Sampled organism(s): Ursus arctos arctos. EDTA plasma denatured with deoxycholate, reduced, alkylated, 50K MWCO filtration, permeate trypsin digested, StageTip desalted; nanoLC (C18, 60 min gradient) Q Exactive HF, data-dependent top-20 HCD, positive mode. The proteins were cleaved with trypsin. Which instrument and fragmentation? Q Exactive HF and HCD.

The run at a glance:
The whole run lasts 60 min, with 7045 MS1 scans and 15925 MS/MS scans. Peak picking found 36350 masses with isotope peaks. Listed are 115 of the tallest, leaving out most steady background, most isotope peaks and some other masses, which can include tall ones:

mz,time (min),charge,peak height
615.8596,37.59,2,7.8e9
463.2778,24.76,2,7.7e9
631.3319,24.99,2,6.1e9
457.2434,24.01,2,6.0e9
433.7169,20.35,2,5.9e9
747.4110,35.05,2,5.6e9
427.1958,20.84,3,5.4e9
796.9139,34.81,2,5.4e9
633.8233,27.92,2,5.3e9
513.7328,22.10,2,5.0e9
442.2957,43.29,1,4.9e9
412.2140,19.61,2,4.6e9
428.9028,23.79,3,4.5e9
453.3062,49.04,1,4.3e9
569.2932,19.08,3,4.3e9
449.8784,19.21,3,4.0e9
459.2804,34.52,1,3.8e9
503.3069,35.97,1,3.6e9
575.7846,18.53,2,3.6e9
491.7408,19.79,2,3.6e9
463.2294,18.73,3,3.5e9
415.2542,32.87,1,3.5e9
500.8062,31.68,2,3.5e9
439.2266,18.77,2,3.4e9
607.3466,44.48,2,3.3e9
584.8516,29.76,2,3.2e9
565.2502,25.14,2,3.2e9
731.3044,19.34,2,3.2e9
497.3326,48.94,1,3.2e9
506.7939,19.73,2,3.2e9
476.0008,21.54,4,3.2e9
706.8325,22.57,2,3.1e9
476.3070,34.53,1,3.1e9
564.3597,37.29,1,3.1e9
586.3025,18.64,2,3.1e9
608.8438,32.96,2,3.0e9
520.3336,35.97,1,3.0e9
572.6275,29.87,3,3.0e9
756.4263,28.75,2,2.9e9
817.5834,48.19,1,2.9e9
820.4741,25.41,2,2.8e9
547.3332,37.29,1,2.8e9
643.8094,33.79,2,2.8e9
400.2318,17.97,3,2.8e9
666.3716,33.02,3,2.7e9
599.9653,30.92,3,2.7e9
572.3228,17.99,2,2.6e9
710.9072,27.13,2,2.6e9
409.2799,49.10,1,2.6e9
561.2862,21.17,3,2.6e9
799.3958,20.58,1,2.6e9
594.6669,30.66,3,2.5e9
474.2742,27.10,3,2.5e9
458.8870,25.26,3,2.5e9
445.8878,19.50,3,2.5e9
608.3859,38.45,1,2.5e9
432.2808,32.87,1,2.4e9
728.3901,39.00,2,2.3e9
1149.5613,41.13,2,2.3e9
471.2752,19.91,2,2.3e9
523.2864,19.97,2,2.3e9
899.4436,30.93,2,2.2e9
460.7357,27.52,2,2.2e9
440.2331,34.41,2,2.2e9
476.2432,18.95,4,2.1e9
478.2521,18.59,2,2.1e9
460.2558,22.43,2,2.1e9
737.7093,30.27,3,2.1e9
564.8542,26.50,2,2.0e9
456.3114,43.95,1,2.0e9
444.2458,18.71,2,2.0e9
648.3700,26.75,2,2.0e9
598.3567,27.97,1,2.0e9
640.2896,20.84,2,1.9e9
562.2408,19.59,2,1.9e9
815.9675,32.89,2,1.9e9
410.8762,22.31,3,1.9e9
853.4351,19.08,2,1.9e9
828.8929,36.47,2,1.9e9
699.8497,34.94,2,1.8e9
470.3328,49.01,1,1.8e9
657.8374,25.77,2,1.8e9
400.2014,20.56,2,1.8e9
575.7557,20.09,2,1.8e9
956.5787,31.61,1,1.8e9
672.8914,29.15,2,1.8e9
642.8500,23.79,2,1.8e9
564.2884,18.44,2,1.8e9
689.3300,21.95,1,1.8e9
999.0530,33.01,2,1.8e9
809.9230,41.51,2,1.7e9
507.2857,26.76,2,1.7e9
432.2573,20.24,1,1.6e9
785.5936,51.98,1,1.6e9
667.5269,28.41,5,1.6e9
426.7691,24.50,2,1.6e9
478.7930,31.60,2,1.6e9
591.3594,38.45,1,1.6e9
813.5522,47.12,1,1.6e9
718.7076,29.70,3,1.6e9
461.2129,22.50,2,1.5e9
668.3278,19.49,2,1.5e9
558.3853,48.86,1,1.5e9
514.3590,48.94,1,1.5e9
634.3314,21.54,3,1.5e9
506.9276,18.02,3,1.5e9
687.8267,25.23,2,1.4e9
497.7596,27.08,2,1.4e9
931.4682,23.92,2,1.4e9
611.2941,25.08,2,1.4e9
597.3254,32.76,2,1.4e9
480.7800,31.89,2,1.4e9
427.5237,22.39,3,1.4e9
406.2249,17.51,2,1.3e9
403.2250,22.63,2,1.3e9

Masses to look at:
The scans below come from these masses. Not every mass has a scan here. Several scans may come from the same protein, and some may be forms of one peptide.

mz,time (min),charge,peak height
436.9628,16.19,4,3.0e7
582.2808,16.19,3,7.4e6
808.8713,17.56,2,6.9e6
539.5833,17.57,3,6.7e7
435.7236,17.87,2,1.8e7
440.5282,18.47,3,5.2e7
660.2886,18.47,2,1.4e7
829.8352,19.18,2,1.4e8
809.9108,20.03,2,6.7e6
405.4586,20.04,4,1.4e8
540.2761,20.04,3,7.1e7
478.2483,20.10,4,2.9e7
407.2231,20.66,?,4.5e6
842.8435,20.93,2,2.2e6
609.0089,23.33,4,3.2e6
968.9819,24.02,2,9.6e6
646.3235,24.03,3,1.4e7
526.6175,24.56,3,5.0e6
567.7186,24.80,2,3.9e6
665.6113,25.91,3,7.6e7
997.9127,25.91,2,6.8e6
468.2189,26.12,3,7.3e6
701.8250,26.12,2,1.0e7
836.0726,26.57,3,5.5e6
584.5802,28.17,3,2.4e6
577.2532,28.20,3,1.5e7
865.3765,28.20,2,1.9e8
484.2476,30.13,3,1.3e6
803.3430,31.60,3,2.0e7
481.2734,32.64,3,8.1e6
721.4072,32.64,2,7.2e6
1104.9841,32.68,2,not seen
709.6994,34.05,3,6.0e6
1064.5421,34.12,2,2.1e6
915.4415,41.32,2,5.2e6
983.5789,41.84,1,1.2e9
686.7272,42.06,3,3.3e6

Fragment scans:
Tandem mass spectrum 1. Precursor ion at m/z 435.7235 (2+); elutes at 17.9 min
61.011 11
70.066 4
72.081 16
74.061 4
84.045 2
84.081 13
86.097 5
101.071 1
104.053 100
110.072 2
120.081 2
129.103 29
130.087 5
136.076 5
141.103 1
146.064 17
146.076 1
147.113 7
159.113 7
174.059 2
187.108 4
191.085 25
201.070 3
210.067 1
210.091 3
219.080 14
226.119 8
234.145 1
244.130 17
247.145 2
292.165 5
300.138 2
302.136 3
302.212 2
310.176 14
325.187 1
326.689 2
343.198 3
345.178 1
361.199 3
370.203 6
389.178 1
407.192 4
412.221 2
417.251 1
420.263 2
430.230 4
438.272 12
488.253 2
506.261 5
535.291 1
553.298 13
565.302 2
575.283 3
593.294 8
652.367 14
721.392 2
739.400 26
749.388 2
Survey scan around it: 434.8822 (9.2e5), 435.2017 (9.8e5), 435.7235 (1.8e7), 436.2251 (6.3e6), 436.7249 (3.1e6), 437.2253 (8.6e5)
Candidate peptides:
- MSVDKYK (prob. 0.99)
Identified fragments:
imm(M) 104.053
y1-18 129.103
y6 739.400
a2 191.085
internal DK 244.130
imm(V) 72.081
y2 310.176
y5 652.367
b2 219.080
y4 553.298
imm(K-17) 84.081
y3 438.272
y1 147.113
internal SV-28 159.113
y6(2+) 370.203
internal VDKY 506.261
y1-17 130.087
y2-18 292.165
imm(Y) 136.076
internal SVDK 430.230
internal DKY 407.192
internal SV 187.108
b2-18 201.070
internal VDK 343.198
internal SVD 302.136
y6-18(2+) 361.199
y3-18 420.263
b3-18 300.138
y5(2+) 326.689
y6-18 721.392
y4-18 535.291

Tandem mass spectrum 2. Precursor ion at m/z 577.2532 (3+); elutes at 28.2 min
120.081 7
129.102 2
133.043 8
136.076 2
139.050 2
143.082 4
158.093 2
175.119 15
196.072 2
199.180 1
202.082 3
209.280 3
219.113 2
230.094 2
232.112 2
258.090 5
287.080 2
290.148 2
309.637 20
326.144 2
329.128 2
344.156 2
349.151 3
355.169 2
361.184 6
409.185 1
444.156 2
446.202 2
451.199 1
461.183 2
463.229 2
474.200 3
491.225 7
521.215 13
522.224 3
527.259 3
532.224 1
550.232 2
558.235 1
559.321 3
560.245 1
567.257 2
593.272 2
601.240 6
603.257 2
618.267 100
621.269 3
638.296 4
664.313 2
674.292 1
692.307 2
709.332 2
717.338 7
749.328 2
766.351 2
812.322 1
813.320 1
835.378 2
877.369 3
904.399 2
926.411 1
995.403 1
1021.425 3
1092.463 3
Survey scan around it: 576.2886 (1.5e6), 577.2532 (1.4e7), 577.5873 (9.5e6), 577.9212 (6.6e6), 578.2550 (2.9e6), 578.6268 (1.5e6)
Candidate peptides:
- AASNFFAGSC[Carbamidomethyl]VPC[Carbamidomethyl]ADR (prob. 0.99)
Identified fragments:
y5 618.267
y5(2+) 309.637
y1 175.119
y4 521.215
imm(C(cam)) 133.043
imm(F) 120.081
y6 717.338
b5 491.225
y5-17 601.240
y3 361.184
internal PC[Carbamidomethyl] 258.090
b6 638.296
b2 143.082
y7 877.369
b6-17 621.269
b5-17 474.200
y9 1021.425
internal SNF 349.151
y10 1092.463
internal SN 202.082
b8-17 749.328
b7-17 692.307
internal PC[Carbamidomethyl]AD 444.156
b7 709.332
internal PC[Carbamidomethyl]A 329.128
b8 766.351
b4 344.156
a5 463.229
internal FA 219.113
b9-18 835.378
y1-17 158.093
y2 290.148
b4-18 326.144
internal NFF 409.185
b10-18 995.403

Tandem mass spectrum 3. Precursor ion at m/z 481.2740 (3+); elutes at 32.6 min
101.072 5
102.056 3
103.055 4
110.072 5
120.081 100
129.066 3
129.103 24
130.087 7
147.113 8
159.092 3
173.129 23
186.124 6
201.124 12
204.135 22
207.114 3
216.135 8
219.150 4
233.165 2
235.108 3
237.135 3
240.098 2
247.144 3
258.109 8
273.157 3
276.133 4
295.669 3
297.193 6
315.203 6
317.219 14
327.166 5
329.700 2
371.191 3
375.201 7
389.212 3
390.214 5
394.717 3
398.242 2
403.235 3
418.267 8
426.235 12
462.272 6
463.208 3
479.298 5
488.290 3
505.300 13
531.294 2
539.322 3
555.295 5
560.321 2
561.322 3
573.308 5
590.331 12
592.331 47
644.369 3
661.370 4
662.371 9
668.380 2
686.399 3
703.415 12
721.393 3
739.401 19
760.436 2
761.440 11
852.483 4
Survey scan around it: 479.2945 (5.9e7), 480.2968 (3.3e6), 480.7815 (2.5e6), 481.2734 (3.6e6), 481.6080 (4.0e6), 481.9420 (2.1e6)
Candidate peptides:
- SKVFQLFSSTLGK (prob. 0.99)
Identified fragments:
imm(F) 120.081
y6 592.331
y1-18 129.103
y2 204.135
y7 739.401
y3 317.219
y5 505.300
y4-17(2+) 201.124
b6 703.415
b5 590.331
b2 216.135
y4 418.267
y1 147.113
y1-17 130.087
internal VFQ 375.201
b3 315.203
y2-18 186.124
b3-18 297.193
b4 462.272
b5-17 573.308
imm(Q) 101.072
internal FQ 276.133
y8 852.483
internal VF-28 219.150
y7-18 721.393
b5(2+) 295.669
internal FS 235.108
internal FS-28 207.114
internal VF 247.144
internal VFQL 488.290

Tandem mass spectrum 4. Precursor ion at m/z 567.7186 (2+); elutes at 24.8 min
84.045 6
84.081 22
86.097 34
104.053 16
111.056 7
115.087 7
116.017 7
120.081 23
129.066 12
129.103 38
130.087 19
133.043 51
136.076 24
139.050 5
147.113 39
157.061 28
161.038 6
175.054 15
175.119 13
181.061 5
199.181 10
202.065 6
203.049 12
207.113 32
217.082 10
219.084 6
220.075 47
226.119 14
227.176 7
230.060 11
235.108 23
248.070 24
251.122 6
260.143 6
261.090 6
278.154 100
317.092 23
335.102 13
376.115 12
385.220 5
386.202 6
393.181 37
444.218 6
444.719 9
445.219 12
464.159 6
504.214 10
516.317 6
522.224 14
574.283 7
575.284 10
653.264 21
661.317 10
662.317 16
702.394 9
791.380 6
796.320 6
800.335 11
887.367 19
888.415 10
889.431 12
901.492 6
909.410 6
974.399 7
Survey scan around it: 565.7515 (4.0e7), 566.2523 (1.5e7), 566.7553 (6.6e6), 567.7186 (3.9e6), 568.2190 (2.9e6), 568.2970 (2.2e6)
Candidate peptides:
- C[Carbamidomethyl]SSFMEN[Deamidated]MK (prob. 0.99)
Identified fragments:
y2 278.154
a1 133.043
a2 220.075
y1 147.113
y1-18 129.103
y3 393.181
internal SF-28 207.113
b2 248.070
internal SF 235.108
b3-18 317.092
imm(F) 120.081
imm(K-17) 84.081
y5 653.264
y7 887.367
y1-17 130.087
imm(M) 104.053
y4 522.224
b3 335.102
internal MEN[Deamidated] 376.115
y6 800.335
b2-18 230.060
y4-18 504.214
y8 974.399
b4-18 464.159
y2-18 260.143
internal ME 261.090
imm(E-18) 84.045

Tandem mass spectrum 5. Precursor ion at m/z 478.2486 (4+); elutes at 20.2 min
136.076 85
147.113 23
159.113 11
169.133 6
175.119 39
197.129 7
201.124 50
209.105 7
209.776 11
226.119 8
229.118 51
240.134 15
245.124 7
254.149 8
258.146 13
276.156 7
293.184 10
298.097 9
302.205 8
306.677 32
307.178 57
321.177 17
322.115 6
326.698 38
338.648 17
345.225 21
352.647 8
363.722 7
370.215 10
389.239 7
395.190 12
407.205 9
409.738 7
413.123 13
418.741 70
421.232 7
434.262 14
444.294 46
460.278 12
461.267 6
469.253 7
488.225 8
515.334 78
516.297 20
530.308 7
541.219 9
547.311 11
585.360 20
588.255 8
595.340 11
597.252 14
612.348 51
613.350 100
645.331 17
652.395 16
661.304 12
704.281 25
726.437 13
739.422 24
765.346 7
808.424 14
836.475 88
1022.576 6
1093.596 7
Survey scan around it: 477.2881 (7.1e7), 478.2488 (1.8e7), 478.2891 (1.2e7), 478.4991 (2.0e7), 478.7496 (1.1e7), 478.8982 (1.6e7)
Candidate peptides:
- YKDC[Carbamidomethyl]HLASVPSHAVVAR (prob. 0.99)
Identified fragments:
y8 836.475
imm(Y) 136.076
y5 515.334
y8(2+) 418.741
y4 444.294
y1 175.119
y6(2+) 326.698
b5 704.281
y7 739.422
y3 345.225
y6 652.395
internal ASV-18 240.134
internal DC[Carbamidomethyl]H 413.123
internal ASV 258.146
y11(2+) 547.311
y12-17(2+) 595.340
y7(2+) 370.215
internal KDC[Carbamidomethyl]H 541.219
internal C[Carbamidomethyl]H 298.097
b5(2+) 352.647
b8(2+) 488.225
y8-18(2+) 409.738
internal VP 197.129
internal HA 209.105
y10 1022.576
internal VP-28 169.133

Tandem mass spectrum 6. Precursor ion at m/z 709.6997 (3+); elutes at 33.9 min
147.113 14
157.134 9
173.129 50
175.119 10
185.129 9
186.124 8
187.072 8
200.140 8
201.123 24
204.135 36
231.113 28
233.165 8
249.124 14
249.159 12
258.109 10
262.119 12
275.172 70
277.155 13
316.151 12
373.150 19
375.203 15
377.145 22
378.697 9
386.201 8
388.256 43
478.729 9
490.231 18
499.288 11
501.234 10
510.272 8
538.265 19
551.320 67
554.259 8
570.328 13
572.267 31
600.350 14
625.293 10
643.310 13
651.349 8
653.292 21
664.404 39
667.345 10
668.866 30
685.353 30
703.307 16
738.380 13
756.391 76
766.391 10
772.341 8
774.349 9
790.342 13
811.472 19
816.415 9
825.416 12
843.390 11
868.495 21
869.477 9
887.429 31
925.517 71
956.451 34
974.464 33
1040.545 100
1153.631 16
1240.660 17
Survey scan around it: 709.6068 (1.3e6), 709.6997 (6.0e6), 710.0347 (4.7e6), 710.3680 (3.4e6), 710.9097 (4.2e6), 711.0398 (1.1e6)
Candidate peptides:
- IAKGEADAMSLDGGFIYIAGK (prob. 0.99)
Identified fragments:
y10 1040.545
b8 756.391
y9 925.517
y3 275.172
y5 551.320
internal SL-28 173.129
y4 388.256
y6 664.404
y2 204.135
b10-18 956.451
b10 974.464
b9 887.429
b7 685.353
internal SL 201.123
internal DGGF 377.145
y8 868.495
y7 811.472
y12 1240.660
y11 1153.631
internal GGFI 375.203
y1 147.113
b8-18 738.380
b6 570.328
b6-17(2+) 277.155
internal GGF 262.119
internal SLD 316.151
b5 499.288
b7-18 667.345
internal GEA 258.109
a2 157.134
b8(2+) 378.697
b2 185.129
b10-18(2+) 478.729
y2-18 186.124
internal AK 200.140
internal GE 187.072

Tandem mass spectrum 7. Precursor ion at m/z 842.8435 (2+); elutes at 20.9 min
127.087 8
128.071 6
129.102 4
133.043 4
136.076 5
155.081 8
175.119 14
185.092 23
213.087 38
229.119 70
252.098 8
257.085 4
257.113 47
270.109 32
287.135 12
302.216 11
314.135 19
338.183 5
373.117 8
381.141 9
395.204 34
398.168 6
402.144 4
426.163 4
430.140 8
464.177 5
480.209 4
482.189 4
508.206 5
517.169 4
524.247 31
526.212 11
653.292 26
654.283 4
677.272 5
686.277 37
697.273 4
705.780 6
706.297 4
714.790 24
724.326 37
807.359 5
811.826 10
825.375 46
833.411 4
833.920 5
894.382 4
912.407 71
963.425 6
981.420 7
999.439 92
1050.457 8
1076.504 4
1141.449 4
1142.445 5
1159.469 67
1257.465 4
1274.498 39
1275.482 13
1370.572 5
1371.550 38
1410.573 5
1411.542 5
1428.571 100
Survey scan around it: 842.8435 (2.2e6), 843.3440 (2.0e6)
Candidate peptides:
- [Delta:H(2)C(2)]-TEGPDC[Carbamidomethyl]SSTAEEGYR (prob. 0.70)
Identified fragments:
y13 1428.571
y9 999.439
y8 912.407
a2 229.119
y10 1159.469
b2 257.113
y7 825.375
y11 1274.498
internal PD 213.087
y12 1371.550
y12(2+) 686.277
y6 724.326
y3 395.204
internal GPD 270.109
y4 524.247
y5 653.292
y13(2+) 714.790
internal PD-28 185.092
b3 314.135
y1 175.119
b5 526.212
internal GP 155.081
internal PDC[Carbamidomethyl] 373.117
internal GP-28 127.087
internal GPDC[Carbamidomethyl] 430.140
y9-18 981.420
y13-18(2+) 705.780
b1 128.071
y10-17 1142.445
y12-18(2+) 677.272
y13-17 1411.542
b5-18 508.206
imm(Y) 136.076
y7-18 807.359
y13-18 1410.573
y2 338.183
y10-18 1141.449
y11-17 1257.465
imm(C(cam)) 133.043

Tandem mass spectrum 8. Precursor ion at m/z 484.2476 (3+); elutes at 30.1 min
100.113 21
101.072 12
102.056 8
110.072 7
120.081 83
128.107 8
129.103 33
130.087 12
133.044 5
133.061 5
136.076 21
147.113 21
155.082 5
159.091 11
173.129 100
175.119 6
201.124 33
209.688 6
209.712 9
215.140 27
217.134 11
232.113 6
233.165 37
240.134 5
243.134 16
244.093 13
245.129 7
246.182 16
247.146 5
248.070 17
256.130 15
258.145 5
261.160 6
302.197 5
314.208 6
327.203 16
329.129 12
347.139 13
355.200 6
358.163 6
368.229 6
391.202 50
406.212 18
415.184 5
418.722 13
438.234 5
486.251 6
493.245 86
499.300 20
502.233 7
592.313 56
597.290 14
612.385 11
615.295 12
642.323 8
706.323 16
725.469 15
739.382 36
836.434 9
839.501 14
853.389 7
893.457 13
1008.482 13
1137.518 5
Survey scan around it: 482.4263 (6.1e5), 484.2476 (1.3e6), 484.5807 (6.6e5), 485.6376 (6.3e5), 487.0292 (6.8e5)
Candidate peptides:
- TVLEN[Deamidated]GPFVSC[Carbamidomethyl]VK (prob. 0.99)
Identified fragments:
a2 173.129
y4 493.245
imm(F) 120.081
y5 592.313
y6 739.382
b2 201.124
y1-18 129.103
internal LE-28 215.140
y1 147.113
y3 406.212
internal SC[Carbamidomethyl] 248.070
internal LE 243.134
y2 246.182
b6-18 597.290
y8 893.457
internal VSC[Carbamidomethyl] 347.139
y7(2+) 418.722
y9 1008.482
b6 615.295
y1-17 130.087
internal VSC[Carbamidomethyl]-18 329.129
internal PF-28 217.134
y7 836.434
imm(E) 102.056
internal PF 245.129
b3 314.208
internal LEN[Deamidated] 358.163
internal FV 247.146
y10 1137.518
internal LEN[Deamidated]G 415.184
internal GP 155.082
imm(C(cam)) 133.044

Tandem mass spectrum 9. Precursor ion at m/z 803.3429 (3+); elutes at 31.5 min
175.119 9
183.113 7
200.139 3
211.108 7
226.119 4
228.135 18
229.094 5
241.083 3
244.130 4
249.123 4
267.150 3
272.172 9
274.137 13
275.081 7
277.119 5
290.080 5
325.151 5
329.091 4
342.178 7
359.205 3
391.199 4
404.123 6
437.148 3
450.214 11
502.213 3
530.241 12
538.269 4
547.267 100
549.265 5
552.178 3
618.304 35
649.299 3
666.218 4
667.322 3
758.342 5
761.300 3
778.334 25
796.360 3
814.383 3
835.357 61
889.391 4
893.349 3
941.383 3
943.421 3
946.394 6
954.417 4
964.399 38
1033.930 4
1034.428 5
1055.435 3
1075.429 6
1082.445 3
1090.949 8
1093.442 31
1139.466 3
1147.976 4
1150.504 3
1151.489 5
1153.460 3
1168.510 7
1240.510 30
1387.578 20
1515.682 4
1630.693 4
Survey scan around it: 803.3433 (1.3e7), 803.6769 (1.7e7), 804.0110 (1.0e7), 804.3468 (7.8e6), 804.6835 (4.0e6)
Candidate peptides:
- INNC[Carbamidomethyl]EFDKFFEEGC[Carbamidomethyl]APGSMR (prob. 0.99)
Identified fragments:
y5 547.267
y8 835.357
y9 964.399
y6 618.304
y10 1093.442
y11 1240.510
y12 1387.578
b2 228.135
y5(2+) 274.137
y5-17 530.241
y4 450.214
y1 175.119
y18(2+) 1090.949
internal NC[Carbamidomethyl] 275.081
b2-17 211.108
b3 342.178
b9 1168.510
y10-18 1075.429
y9-18 946.394
internal NC[Carbamidomethyl]E 404.123
internal EF 277.119
y17(2+) M+1 1034.428
b3-17 325.151
b9-17 1151.489
internal C[Carbamidomethyl]E 290.080
internal NN 229.094
y13(2+) 758.342
internal APG 226.119
y13 1515.682
b13 1630.693
internal DK 244.130
y19(2+) 1147.976
internal FDK 391.199
y17(2+) 1033.930
internal EF-28 249.123
internal FDKF 538.269
y15(2+) 889.391
b9-18 1150.504
internal C[Carbamidomethyl]EFD 552.178
b7 893.349
a2 200.139
y19-17(2+) 1139.466
b4 502.213
internal C[Carbamidomethyl]EF 437.148
b6-17 761.300

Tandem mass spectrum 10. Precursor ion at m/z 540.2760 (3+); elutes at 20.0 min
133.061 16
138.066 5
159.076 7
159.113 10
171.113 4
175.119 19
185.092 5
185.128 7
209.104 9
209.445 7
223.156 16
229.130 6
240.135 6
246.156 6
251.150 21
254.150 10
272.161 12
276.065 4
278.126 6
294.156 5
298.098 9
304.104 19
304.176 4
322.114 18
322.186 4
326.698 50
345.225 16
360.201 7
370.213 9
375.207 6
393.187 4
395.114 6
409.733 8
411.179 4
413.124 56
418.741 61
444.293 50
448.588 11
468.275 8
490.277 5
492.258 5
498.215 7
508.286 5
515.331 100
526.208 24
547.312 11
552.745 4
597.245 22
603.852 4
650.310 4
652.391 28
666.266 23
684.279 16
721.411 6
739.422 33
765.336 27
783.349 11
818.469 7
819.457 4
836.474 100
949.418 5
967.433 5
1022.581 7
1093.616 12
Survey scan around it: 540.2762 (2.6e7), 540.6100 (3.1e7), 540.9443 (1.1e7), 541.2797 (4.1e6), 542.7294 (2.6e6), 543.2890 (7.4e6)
Relative to scan 5, the neutral mass is about 291.16 Da lighter. Recurring here: scan 5's y6, y6(2+), y7, y7(2+), y8, y8(2+), y10 and y11(2+). Moved by the same mass: scan 5's b5 to 413.124 (b3 here).
Candidate peptides:
- DC[Carbamidomethyl]HLASVPSHAVVAR (prob. 0.99)
Identified fragments:
y5 515.331
y8 836.474
y8(2+) 418.741
b3 413.124
y4 444.293
y6(2+) 326.698
y7 739.422
y6 652.391
b7-18 765.336
b4 526.208
b6-18 666.266
b5 597.245
internal HL 251.150
y1 175.119
b6 684.279
internal HL-28 223.156
y3 345.225
y11 1093.616
internal LAS 272.161
y11(2+) 547.312
y13(3+) 448.588
b7 783.349
internal LAS-18 254.150
y7(2+) 370.213
internal C[Carbamidomethyl]H 298.098
internal HA 209.104
y8-18(2+) 409.733
y9(2+) 468.275
y8-18 818.469
internal LA 185.128
internal AS 159.076
a4 498.215
y10 1022.581
b3-18 395.114
y2-17 229.130
y7-18 721.411
y2 246.156
b9 967.433
b9-18 949.418
internal PS 185.092
internal PSHAV 492.258
internal HLA 322.186
internal PSHA 393.187
b10(2+) 552.745
internal C[Carbamidomethyl]HL 411.179
y12(2+) 603.852
b2 276.065
internal AV 171.113

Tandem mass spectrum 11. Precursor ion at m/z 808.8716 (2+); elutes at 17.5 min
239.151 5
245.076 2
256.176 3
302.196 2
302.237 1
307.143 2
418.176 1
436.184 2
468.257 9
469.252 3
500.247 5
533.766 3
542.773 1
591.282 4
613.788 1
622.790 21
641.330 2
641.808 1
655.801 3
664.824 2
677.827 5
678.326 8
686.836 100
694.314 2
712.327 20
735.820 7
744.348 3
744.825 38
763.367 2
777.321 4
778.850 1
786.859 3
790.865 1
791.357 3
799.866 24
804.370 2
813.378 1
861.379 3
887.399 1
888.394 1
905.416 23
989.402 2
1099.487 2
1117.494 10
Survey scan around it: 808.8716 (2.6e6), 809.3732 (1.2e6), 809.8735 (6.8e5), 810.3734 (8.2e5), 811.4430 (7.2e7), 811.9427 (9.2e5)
Candidate peptides:
- EDVRPDTPRDEC[Carbamidomethyl]K (prob. 0.99)
Identified fragments:
y11(2+) 686.836
parent-18(2+) 799.866
y7 905.416
b6 712.327
y9 1117.494
internal DVRP 468.257
y11-17(2+) 678.326
b12(2+) 735.820
b4 500.247
y11-18(2+) 677.827
b10(2+) 591.282
b11(2+) 655.801
b9(2+) 533.766
y12(2+) 744.348
internal VR 256.176
y9-18 1099.487
y6 804.370
y3 436.184
b6-18 694.314
b2 245.076
y2 307.143
b7 813.378
y7-17 888.394
y7-18 887.399
y3-18 418.176

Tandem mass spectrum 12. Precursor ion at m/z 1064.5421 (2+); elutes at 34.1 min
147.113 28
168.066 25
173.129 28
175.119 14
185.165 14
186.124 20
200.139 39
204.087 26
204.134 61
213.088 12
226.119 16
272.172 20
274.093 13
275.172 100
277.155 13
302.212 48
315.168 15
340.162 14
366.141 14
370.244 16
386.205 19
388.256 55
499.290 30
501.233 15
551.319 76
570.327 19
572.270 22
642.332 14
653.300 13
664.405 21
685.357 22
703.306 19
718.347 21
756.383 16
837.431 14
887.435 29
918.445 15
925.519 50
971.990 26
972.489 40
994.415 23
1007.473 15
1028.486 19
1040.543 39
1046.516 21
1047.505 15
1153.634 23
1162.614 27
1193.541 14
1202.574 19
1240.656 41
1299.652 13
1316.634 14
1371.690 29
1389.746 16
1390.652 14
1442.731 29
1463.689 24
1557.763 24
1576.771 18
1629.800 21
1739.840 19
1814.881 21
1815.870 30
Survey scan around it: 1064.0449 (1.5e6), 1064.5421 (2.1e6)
Candidate peptides:
- IAKGEADAMSLDGGFIYIAGK at M+1 (prob. 0.99)
Identified fragments:
y3 275.172
y5 551.319
y2 204.134
y4 388.256
y9 925.519
y12 1240.656
y19(2+) M+1 972.489
y10 1040.543
internal AK 200.139
b5 499.290
y18 M+1 1815.870
y14 1442.731
b9 887.435
y13 1371.690
y1 147.113
y19(2+) 971.990
b15 1463.689
y15 1557.763
y11 1153.634
b7 685.357
y6 664.405
y18 1814.881
y2-18 186.124
b12 1202.574
internal AKGE 386.205
b6 570.327
b17 1739.840
b16 1576.771
b4 370.244
b8 756.383
internal KGE 315.168
b18-17(2+) 918.445
b14 1316.634
internal IY 277.155

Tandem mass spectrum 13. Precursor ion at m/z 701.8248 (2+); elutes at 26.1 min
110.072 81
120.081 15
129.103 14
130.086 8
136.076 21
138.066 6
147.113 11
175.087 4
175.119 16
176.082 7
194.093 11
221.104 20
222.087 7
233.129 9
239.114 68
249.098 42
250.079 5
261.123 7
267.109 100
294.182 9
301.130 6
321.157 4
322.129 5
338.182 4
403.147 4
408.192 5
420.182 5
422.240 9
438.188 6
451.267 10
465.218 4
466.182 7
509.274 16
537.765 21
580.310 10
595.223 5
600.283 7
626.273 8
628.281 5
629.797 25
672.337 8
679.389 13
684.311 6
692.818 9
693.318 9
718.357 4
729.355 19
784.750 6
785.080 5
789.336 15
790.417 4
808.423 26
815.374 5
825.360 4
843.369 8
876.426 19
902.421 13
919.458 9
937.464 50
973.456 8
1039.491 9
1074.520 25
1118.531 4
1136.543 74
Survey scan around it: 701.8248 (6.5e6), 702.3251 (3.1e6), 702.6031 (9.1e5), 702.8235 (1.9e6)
Candidate peptides:
- HEPYFGYSGAFK (prob. 0.99)
Identified fragments:
b2 267.109
imm(H) 110.072
y10 1136.543
a2 239.114
b2-18 249.098
imm(Y) 136.076
y7 729.355
y8 876.426
y5 509.274
imm(F) 120.081
y1-18 129.103
y1 147.113
y2 294.182
parent-17(2+) 693.318
parent-18(2+) 692.818
y9 1039.491
y4 422.240
internal PY-28 233.129
y1-17 130.086
y6 672.337
internal PY 261.123
internal PYF 408.192
internal PYFGY 628.281
y10-18 1118.531
internal PYFG 465.218

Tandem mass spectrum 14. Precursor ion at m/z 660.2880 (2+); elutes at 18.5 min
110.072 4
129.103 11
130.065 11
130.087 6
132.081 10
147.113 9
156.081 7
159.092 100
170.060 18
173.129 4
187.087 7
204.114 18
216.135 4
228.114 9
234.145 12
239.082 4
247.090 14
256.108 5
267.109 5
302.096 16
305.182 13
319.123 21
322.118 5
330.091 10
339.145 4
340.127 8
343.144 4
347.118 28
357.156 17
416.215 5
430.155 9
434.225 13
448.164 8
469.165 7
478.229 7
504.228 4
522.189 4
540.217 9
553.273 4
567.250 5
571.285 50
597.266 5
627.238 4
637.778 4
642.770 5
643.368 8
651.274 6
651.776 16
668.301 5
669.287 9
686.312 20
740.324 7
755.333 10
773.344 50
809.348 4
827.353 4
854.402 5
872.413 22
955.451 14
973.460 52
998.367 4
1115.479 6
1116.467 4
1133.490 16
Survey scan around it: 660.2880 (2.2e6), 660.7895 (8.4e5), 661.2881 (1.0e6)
Candidate peptides:
- WC[Carbamidomethyl]TVSN[Deamidated]HEASK (prob. 0.99)
Identified fragments:
imm(W) 159.092
y9 973.460
y5 571.285
y7 773.344
b2 347.118
y8 872.413
a2 319.123
y6 686.312
parent-17(2+) 651.776
y10 1133.490
y9-18 955.451
y3 305.182
y4 434.225
y2 234.145
y1-18 129.103
y7-18 755.333
y6-17 669.287
b3-18 430.155
y1 147.113
internal SN[Deamidated]H 340.127
b3 448.164
y9-18(2+) 478.229
internal SN[Deamidated]HE 469.165
y1-17 130.087
y10-18 1115.479
internal SN[Deamidated]H-18 322.118
y10(2+) 567.250
internal HE 267.109
y8-18 854.402
y4-18 416.215
y6-18 668.301
y5-18 553.273
imm(H) 110.072
y2-18 216.135
b8-17 998.367
y10-17 1116.467

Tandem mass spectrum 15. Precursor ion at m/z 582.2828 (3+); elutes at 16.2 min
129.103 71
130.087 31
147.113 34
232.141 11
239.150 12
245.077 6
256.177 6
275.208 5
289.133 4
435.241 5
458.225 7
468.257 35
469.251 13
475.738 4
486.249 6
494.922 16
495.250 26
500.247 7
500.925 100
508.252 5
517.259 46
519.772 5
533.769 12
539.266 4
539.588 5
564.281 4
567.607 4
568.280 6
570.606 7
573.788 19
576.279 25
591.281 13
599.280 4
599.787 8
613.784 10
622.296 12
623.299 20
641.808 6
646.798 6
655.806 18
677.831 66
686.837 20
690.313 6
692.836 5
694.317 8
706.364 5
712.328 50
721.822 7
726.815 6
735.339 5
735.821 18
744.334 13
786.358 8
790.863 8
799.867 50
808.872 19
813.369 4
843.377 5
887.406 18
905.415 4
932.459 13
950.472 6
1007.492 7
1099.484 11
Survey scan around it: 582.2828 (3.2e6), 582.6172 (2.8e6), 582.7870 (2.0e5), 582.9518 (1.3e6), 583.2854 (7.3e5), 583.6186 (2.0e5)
Against scan 11, the neutral mass is about 128.10 Da heavier. Recurring here: that scan's b2, b4, b6, b7, b9(2+), b10(2+), b11(2+) and b12(2+). Shifted by that mass: scan 11's y2 to 435.241 (y3 here), y3 to 564.281 (y4 here), y6 to 932.459 (y7 here).
Candidate peptides:
- EDVRPDTPRDEC[Carbamidomethyl]KK (prob. 0.99)
Identified fragments:
y12(3+) 500.925
y1-18 129.103
b13(2+) 799.867
b6 712.328
y8(2+) 517.259
internal DVRP 468.257
y1 147.113
y1-17 130.087
parent-18(3+) 576.279
y10(2+) 623.299
b12(2+) 735.821
b11(2+) 655.806
y7 932.459
b10(2+) 591.281
b9(2+) 533.769
b6-18 694.317
internal PRDEC[Carbamidomethyl]K 786.358
b13-18(2+) 790.863
b4 500.247
y7-17(2+) 458.225
b11-18(2+) 646.798
internal VR 256.177
b2 245.077
b12-18(2+) 726.815
y3 435.241
y8-18(2+) 508.252
y11-17(2+) 692.836
y2 275.208
y4 564.281
b7 813.369
y13(3+) 539.266
internal C[Carbamidomethyl]K 289.133

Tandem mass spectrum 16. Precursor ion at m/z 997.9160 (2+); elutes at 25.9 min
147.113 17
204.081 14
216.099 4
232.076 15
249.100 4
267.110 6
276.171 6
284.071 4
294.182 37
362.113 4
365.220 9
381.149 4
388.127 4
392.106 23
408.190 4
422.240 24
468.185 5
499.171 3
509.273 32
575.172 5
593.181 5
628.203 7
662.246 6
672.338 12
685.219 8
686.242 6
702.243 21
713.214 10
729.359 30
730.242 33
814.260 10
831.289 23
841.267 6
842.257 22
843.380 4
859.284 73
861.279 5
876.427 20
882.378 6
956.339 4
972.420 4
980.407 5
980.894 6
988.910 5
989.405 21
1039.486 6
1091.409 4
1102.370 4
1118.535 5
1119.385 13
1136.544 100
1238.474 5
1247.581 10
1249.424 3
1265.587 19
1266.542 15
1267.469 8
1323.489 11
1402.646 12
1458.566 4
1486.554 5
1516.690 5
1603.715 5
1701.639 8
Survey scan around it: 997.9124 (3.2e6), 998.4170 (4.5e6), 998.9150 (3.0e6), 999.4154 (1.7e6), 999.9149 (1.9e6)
Relative to scan 13, the neutral mass is about 592.18 Da heavier. Recurring here: scan 13's y2, y4, y5, y6, y7, y8, y9 and y10. Moved by the same mass: scan 13's b2 to 859.284 (b7 here).
Candidate peptides:
- C[Carbamidomethyl]AC[Carbamidomethyl]SNHEPYFGYSGAFK (prob. 0.99)
Identified fragments:
y10 1136.544
b7 859.284
y2 294.182
b6 730.242
y5 509.273
y7 729.359
y4 422.240
a7 831.289
b3 392.106
b7-17 842.257
parent-17(2+) 989.405
a6 702.243
y8 876.427
y11 1265.587
y1 147.113
b2 232.076
a2 204.081
y12 1402.646
y6 672.338
b11 1323.489
y11-18 1247.581
b6-17 713.214
y3 365.220
b15 1701.639
y2-18 276.171
b11(2+) 662.246
b7-18 841.267
y15(2+) 882.378
y9 1039.486
internal HE 267.110
b5 593.181
b12 1486.554
y14 1603.715
parent-18(2+) 988.910
y10-18 1118.535
internal SNHE 468.185
b5-18 575.172
y13 1516.690
internal PYF 408.190
internal SGA 216.099
internal HE-18 249.100
internal C[Carbamidomethyl]SN 362.113
b9-17 1102.370
b8 956.339
a12 1458.566
internal C[Carbamidomethyl]SNH 499.171

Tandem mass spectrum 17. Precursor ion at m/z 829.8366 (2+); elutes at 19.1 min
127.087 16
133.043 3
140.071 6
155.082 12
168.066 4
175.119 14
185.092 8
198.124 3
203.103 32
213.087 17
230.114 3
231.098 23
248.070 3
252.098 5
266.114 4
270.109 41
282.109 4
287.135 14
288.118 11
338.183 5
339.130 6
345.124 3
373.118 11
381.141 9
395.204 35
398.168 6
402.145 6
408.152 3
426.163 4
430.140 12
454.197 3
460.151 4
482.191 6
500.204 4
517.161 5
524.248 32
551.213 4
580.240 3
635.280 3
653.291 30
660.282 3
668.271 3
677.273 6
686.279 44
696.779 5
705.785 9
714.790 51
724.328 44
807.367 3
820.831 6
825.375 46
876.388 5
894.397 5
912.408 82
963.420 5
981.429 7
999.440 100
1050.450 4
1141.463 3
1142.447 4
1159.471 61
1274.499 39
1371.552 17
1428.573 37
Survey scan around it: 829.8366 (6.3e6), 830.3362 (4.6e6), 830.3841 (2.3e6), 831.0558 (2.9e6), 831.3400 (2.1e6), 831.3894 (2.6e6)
Candidate peptides:
- TEGPDC[Carbamidomethyl]SSTAEEGYR (prob. 0.99)
Identified fragments:
y9 999.440
y8 912.408
y10 1159.471
y13(2+) 714.790
y7 825.375
y12(2+) 686.279
y6 724.328
b3-18 270.109
y11 1274.499
y13 1428.573
y3 395.204
y4 524.248
a2 203.103
y5 653.291
b2 231.098
b2-18 213.087
y12 1371.552
internal GP-28 127.087
y1 175.119
internal GP 155.082
internal GPDC[Carbamidomethyl] 430.140
internal PDC[Carbamidomethyl] 373.118
b3 288.118
y13-18(2+) 705.785
y9-18 981.429
b5-18 482.191
parent-18(2+) 820.831
y12-18(2+) 677.273
y8-18 894.397
y2 338.183
b5 500.204
y10-17 1142.447
internal PDC[Carbamidomethyl]S 460.151
y10-18 1141.463
y10(2+) 580.240
imm(C(cam)) 133.043
internal C[Carbamidomethyl]S 248.070
y7-18 807.367
y5-18 635.280

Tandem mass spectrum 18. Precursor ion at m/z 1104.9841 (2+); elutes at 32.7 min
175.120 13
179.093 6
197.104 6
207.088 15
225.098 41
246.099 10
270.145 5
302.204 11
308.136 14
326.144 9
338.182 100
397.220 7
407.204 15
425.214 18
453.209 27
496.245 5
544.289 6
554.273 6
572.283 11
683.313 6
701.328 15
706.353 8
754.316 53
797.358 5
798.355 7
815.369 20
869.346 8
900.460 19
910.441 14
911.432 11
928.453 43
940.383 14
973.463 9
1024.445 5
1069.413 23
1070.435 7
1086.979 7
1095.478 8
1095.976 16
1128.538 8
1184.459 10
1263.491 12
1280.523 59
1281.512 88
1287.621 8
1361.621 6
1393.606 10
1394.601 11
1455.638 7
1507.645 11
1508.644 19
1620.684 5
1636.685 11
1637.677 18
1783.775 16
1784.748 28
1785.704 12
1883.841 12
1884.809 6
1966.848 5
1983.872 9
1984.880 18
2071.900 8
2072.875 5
Candidate peptides:
- HSTVFENLPN[Deamidated]EADWDDYR (prob. 0.98)
Identified fragments:
y2 338.182
y10 1281.512
y5 754.316
b8 928.453
b2 225.098
y14 1784.748
y3 453.209
y8 1069.413
b7 815.369
y12 1508.644
a8 900.460
b4 425.214
y13 1637.677
y16 1984.880
parent-18(2+) 1095.976
b4-18 407.204
b2-18 207.088
b6 701.328
b3-18 308.136
b8-18 910.441
y7 940.383
y1 175.120
y10-18 1263.491
y15 1883.841
b8-17 911.432
b5 572.283
y11 1394.601
y9 1184.459
b3 326.144
y17 2071.900
y6 869.346
a4 397.220
b7-17 798.355
b13 1455.638
a5 544.289
b6-18 683.313
a2 197.104
b5-18 554.273
y16-18 1966.848
b7-18 797.358

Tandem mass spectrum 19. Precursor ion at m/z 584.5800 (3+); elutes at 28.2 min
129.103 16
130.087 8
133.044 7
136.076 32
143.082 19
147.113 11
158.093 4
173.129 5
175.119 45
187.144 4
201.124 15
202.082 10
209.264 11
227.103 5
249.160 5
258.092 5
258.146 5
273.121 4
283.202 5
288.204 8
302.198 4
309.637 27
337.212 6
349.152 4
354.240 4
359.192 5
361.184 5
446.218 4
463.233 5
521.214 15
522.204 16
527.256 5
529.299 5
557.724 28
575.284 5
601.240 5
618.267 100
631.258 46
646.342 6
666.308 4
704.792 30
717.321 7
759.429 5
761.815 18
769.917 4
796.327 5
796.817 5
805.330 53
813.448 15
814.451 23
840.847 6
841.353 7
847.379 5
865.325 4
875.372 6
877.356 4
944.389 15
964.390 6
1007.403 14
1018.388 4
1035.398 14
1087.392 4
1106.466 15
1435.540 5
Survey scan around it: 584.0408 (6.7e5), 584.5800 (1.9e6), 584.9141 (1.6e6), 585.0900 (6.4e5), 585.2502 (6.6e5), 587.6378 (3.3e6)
Candidate peptides: no confident match

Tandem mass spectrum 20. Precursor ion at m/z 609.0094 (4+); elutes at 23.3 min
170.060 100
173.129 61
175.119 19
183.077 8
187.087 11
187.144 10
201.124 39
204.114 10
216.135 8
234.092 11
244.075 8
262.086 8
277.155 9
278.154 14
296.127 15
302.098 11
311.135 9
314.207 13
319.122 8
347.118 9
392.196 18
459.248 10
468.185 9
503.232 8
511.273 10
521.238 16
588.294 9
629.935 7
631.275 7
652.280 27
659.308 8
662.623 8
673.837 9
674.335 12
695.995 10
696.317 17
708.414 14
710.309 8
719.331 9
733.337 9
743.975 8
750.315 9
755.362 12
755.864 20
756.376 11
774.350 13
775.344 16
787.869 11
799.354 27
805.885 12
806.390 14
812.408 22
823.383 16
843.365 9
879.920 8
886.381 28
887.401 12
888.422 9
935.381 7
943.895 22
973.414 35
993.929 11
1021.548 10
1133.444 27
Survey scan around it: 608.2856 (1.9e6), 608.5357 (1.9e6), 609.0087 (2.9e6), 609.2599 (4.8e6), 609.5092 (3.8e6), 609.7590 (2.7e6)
Candidate peptides:
- WC[Carbamidomethyl]TVSNHEASKC[Carbamidomethyl]SSFMENMK (prob. 0.99)
Identified fragments:
y8 973.414
y7 886.381
y9 1133.444
y5 652.280
y6 799.354
y16(2+) 943.895
y3 392.196
y4 521.238
y2 278.154
y14(2+) 843.365
b2 347.118
internal SNHE 468.185
y12(2+) 710.309
y17(3+) 662.623
y4-18 503.232
a2 319.122
y16-17(2+) 935.381
y10(2+) 631.275

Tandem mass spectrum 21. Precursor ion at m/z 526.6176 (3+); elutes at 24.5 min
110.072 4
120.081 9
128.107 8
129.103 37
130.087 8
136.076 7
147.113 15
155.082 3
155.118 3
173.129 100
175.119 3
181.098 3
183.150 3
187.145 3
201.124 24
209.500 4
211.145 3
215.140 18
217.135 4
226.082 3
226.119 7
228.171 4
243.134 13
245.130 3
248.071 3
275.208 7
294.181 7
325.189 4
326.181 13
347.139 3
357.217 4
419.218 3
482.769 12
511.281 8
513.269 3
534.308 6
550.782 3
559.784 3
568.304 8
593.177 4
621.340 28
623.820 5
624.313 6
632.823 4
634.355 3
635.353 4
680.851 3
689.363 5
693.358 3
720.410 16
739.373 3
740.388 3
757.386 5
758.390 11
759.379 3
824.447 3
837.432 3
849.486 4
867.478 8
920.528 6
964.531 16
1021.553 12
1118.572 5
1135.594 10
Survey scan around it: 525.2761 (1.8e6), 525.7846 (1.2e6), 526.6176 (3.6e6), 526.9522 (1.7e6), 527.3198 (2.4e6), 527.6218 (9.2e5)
Relative to scan 8, this peptide measures about 127.11 Da heavier. Shared peaks include that scan's b2 and y1. Moved by the same mass: that scan's y9 to 1135.594 (y10 here).
Candidate peptides:
- TVLENGPFVSC[Carbamidomethyl]VKK (prob. 0.99)
Identified fragments:
a2 173.129
y1-18 129.103
y5 621.340
b2 201.124
internal LE-28 215.140
y8 964.531
y6 720.410
y1 147.113
internal LE 243.134
y9 1021.553
y8(2+) 482.769
y10 1135.594
imm(F) 120.081
y1-17 130.087
y10(2+) 568.304
y7 867.478
y9(2+) 511.281
y2 275.208
y4 534.308
y11-17(2+) 624.313
y12(2+) 689.363
y11-18(2+) 623.820
y10-17 1118.572
y11(2+) 632.823
internal VK 228.171
internal PF-28 217.135
y10-17(2+) 559.784
internal VSC[Carbamidomethyl] 347.139
internal PF 245.130
internal GP 155.082
internal SC[Carbamidomethyl] 248.071
y12-17(2+) 680.851
b7-18 693.358

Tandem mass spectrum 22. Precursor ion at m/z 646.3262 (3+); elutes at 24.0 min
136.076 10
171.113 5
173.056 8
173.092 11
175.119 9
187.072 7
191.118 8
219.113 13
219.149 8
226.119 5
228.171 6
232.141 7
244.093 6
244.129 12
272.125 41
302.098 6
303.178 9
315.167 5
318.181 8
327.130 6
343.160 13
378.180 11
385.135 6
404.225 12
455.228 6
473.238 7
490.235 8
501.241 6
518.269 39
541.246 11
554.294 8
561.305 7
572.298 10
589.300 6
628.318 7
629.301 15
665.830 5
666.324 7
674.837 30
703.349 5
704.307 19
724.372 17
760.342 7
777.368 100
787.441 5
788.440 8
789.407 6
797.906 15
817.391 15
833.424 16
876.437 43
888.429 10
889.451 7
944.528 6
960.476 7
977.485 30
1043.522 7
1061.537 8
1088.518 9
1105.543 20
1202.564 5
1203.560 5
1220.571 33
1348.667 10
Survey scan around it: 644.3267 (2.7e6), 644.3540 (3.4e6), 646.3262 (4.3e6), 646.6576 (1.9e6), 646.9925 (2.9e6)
Candidate peptides:
- GDVAFVKDQTVMQNTAGR (prob. 0.99)
Identified fragments:
y7 777.368
y8 876.437
b3 272.125
y5 518.269
y11 1220.571
y12(2+) 674.837
y9 977.485
y10 1105.543
y13(2+) 724.372
y15(2+) 833.424
y6-17 629.301
y14(2+) 797.906
internal AF 219.113
b4 343.160
a3 244.129
y4 404.225
internal TA 173.092
y12 1348.667
y10-17 1088.518
y1 175.119
y3 303.178
internal AF-28 191.118
b10 1061.537
b2 173.056
b5 490.235
internal VAF 318.181
a6 561.305
y7-17 760.342
y12-17(2+) 666.324
internal KDQT 473.238
b10-18 1043.522
y6-18 628.318
b9 960.476
y2 232.141
y5-17 501.241
internal VK 228.171
internal DQ 244.093
b6 589.300
a4 315.167
y11-18 M+1 1203.560
y11-18 1202.564
internal VA 171.113
y12-18(2+) 665.830

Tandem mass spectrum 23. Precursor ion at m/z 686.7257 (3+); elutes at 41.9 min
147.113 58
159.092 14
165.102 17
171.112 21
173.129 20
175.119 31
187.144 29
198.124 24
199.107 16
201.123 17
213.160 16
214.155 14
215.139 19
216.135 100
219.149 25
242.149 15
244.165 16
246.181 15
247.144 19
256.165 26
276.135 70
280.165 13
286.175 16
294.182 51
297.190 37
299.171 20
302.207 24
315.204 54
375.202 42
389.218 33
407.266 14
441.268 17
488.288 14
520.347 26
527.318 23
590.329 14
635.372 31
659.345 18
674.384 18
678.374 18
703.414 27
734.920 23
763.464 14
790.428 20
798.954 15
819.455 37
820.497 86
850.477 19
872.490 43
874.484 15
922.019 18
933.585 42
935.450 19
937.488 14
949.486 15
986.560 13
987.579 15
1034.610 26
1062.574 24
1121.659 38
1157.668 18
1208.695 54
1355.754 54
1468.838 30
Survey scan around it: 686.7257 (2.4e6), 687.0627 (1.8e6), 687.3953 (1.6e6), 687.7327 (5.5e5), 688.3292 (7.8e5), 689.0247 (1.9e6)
Compared with scan 3, the neutral mass is about 616.36 Da heavier. Shared peaks include scan 3's b2, b3, b5, b6 and y1. Moved by the same mass: that scan's y2 to 820.497 (y7 here), y3 to 933.585 (y8 here), y4 to 1034.610 (y9 here), y5 to 1121.659 (y10 here), y6 to 1208.695 (y11 here).
Candidate peptides:
- SKVFQLFSSTLGKDLLFK (prob. 0.99)
Identified fragments:
b2 216.135
y7 820.497
internal FQ 276.135
y1 147.113
b3 315.204
y11 1208.695
y12 1355.754
y2 294.182
y15(2+) 872.490
internal VFQ 375.202
y8 933.585
y10 1121.659
b3-18 297.190
internal FQL 389.218
y5 635.372
y13 1468.838
internal TL-28 187.144
b6 703.414
y9 1034.610
y4 520.347
internal VF-28 219.149
b2-18 198.124
y13(2+) 734.920
internal LG 171.112
y14-17(2+) 790.428
b7 850.477
internal TL 215.139
internal VF 247.144
y12(2+) 678.374
y16(2+) 922.019
b2-17 199.107
y14(2+) 798.954
b16-17(2+) 874.484
internal QL 242.149
b5 590.329
internal VFQL 488.288
y3 407.266
y6 763.464
internal QL-28 214.155

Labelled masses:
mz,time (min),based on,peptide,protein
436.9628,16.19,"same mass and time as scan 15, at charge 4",EDVRPDTPRDEC[Carbamidomethyl]KK,Serotransferrin (A0A452RUE7)
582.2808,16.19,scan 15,EDVRPDTPRDEC[Carbamidomethyl]KK,Serotransferrin (A0A452RUE7)
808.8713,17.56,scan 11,EDVRPDTPRDEC[Carbamidomethyl]K,Serotransferrin (A0A452RUE7)
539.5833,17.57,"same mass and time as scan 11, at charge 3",EDVRPDTPRDEC[Carbamidomethyl]K,Serotransferrin (A0A452RUE7)
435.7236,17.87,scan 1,MSVDKYK,Serotransferrin (A0A452RUE7)
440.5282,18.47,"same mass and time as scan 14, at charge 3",WC[Carbamidomethyl]TVSN[Deamidated]HEASK,Serotransferrin (A0A452RUE7)
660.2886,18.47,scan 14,WC[Carbamidomethyl]TVSN[Deamidated]HEASK,Serotransferrin (A0A452RUE7)
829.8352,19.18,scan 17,TEGPDC[Carbamidomethyl]SSTAEEGYR,Serotransferrin (A0A452RUE7)
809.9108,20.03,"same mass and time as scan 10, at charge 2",DC[Carbamidomethyl]HLASVPSHAVVAR,Serotransferrin (A0A452RUE7)
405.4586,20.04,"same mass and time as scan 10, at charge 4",DC[Carbamidomethyl]HLASVPSHAVVAR,Serotransferrin (A0A452RUE7)
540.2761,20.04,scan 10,DC[Carbamidomethyl]HLASVPSHAVVAR,Serotransferrin (A0A452RUE7)
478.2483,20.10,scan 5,YKDC[Carbamidomethyl]HLASVPSHAVVAR,Serotransferrin (A0A452RUE7)
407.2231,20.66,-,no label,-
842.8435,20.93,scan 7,[Delta:H(2)C(2)]-TEGPDC[Carbamidomethyl]SSTAEEGYR (uncertain),"Serotransferrin (A0A452RUE7), if the peptide is right"
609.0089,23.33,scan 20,WC[Carbamidomethyl]TVSNHEASKC[Carbamidomethyl]SSFMENMK,Serotransferrin (A0A452RUE7)
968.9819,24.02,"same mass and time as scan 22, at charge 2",GDVAFVKDQTVMQNTAGR,Serotransferrin (A0A452RUE7)
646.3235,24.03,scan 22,GDVAFVKDQTVMQNTAGR,Serotransferrin (A0A452RUE7)
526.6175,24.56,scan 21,TVLENGPFVSC[Carbamidomethyl]VKK,Serotransferrin (A0A452RUE7)
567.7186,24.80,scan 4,C[Carbamidomethyl]SSFMEN[Deamidated]MK,Serotransferrin (A0A452RUE7)
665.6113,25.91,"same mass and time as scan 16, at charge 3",C[Carbamidomethyl]AC[Carbamidomethyl]SNHEPYFGYSGAFK,Serotransferrin (A0A452RUE7)
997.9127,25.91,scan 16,C[Carbamidomethyl]AC[Carbamidomethyl]SNHEPYFGYSGAFK,Serotransferrin (A0A452RUE7)
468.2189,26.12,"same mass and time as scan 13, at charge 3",HEPYFGYSGAFK,Serotransferrin (A0A452RUE7)
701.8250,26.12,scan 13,HEPYFGYSGAFK,Serotransferrin (A0A452RUE7)
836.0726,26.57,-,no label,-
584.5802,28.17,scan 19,no label,-
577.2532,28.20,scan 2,AASNFFAGSC[Carbamidomethyl]VPC[Carbamidomethyl]ADR,Serotransferrin (A0A452RUE7)
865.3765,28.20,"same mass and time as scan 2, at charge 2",AASNFFAGSC[Carbamidomethyl]VPC[Carbamidomethyl]ADR,Serotransferrin (A0A452RUE7)
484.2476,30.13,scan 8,TVLEN[Deamidated]GPFVSC[Carbamidomethyl]VK,Serotransferrin (A0A452RUE7)
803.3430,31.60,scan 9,INNC[Carbamidomethyl]EFDKFFEEGC[Carbamidomethyl]APGSMR,Serotransferrin (A0A452RUE7)
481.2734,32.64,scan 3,SKVFQLFSSTLGK,Serotransferrin (A0A452RUE7)
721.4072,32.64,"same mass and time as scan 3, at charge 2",SKVFQLFSSTLGK,Serotransferrin (A0A452RUE7)
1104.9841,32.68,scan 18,HSTVFENLPN[Deamidated]EADWDDYR,Serotransferrin (A0A452RUE7)
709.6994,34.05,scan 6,IAKGEADAMSLDGGFIYIAGK,Serotransferrin (A0A452RUE7)
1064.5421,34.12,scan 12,IAKGEADAMSLDGGFIYIAGK at M+1,Serotransferrin (A0A452RUE7)
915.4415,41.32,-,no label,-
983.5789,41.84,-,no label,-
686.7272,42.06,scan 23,SKVFQLFSSTLGKDLLFK,Serotransferrin (A0A452RUE7)

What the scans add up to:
- Scans 1, 2, 3, 4, 5, 6, 8, 9, 10, 11, 12, 13, 14, 15, 16, 17, 18, 20, 21, 22 and 23: 20 peptides of Serotransferrin (TF, A0A452RUE7, Ursus americanus). These scans cover residues 28-61, 168-183, 201-217, 231-248, 258-279, 304-321, 353-366, 406-426, 439-453, 498-517 and 558-575 of its 709 residues. Scan 7 may belong here too.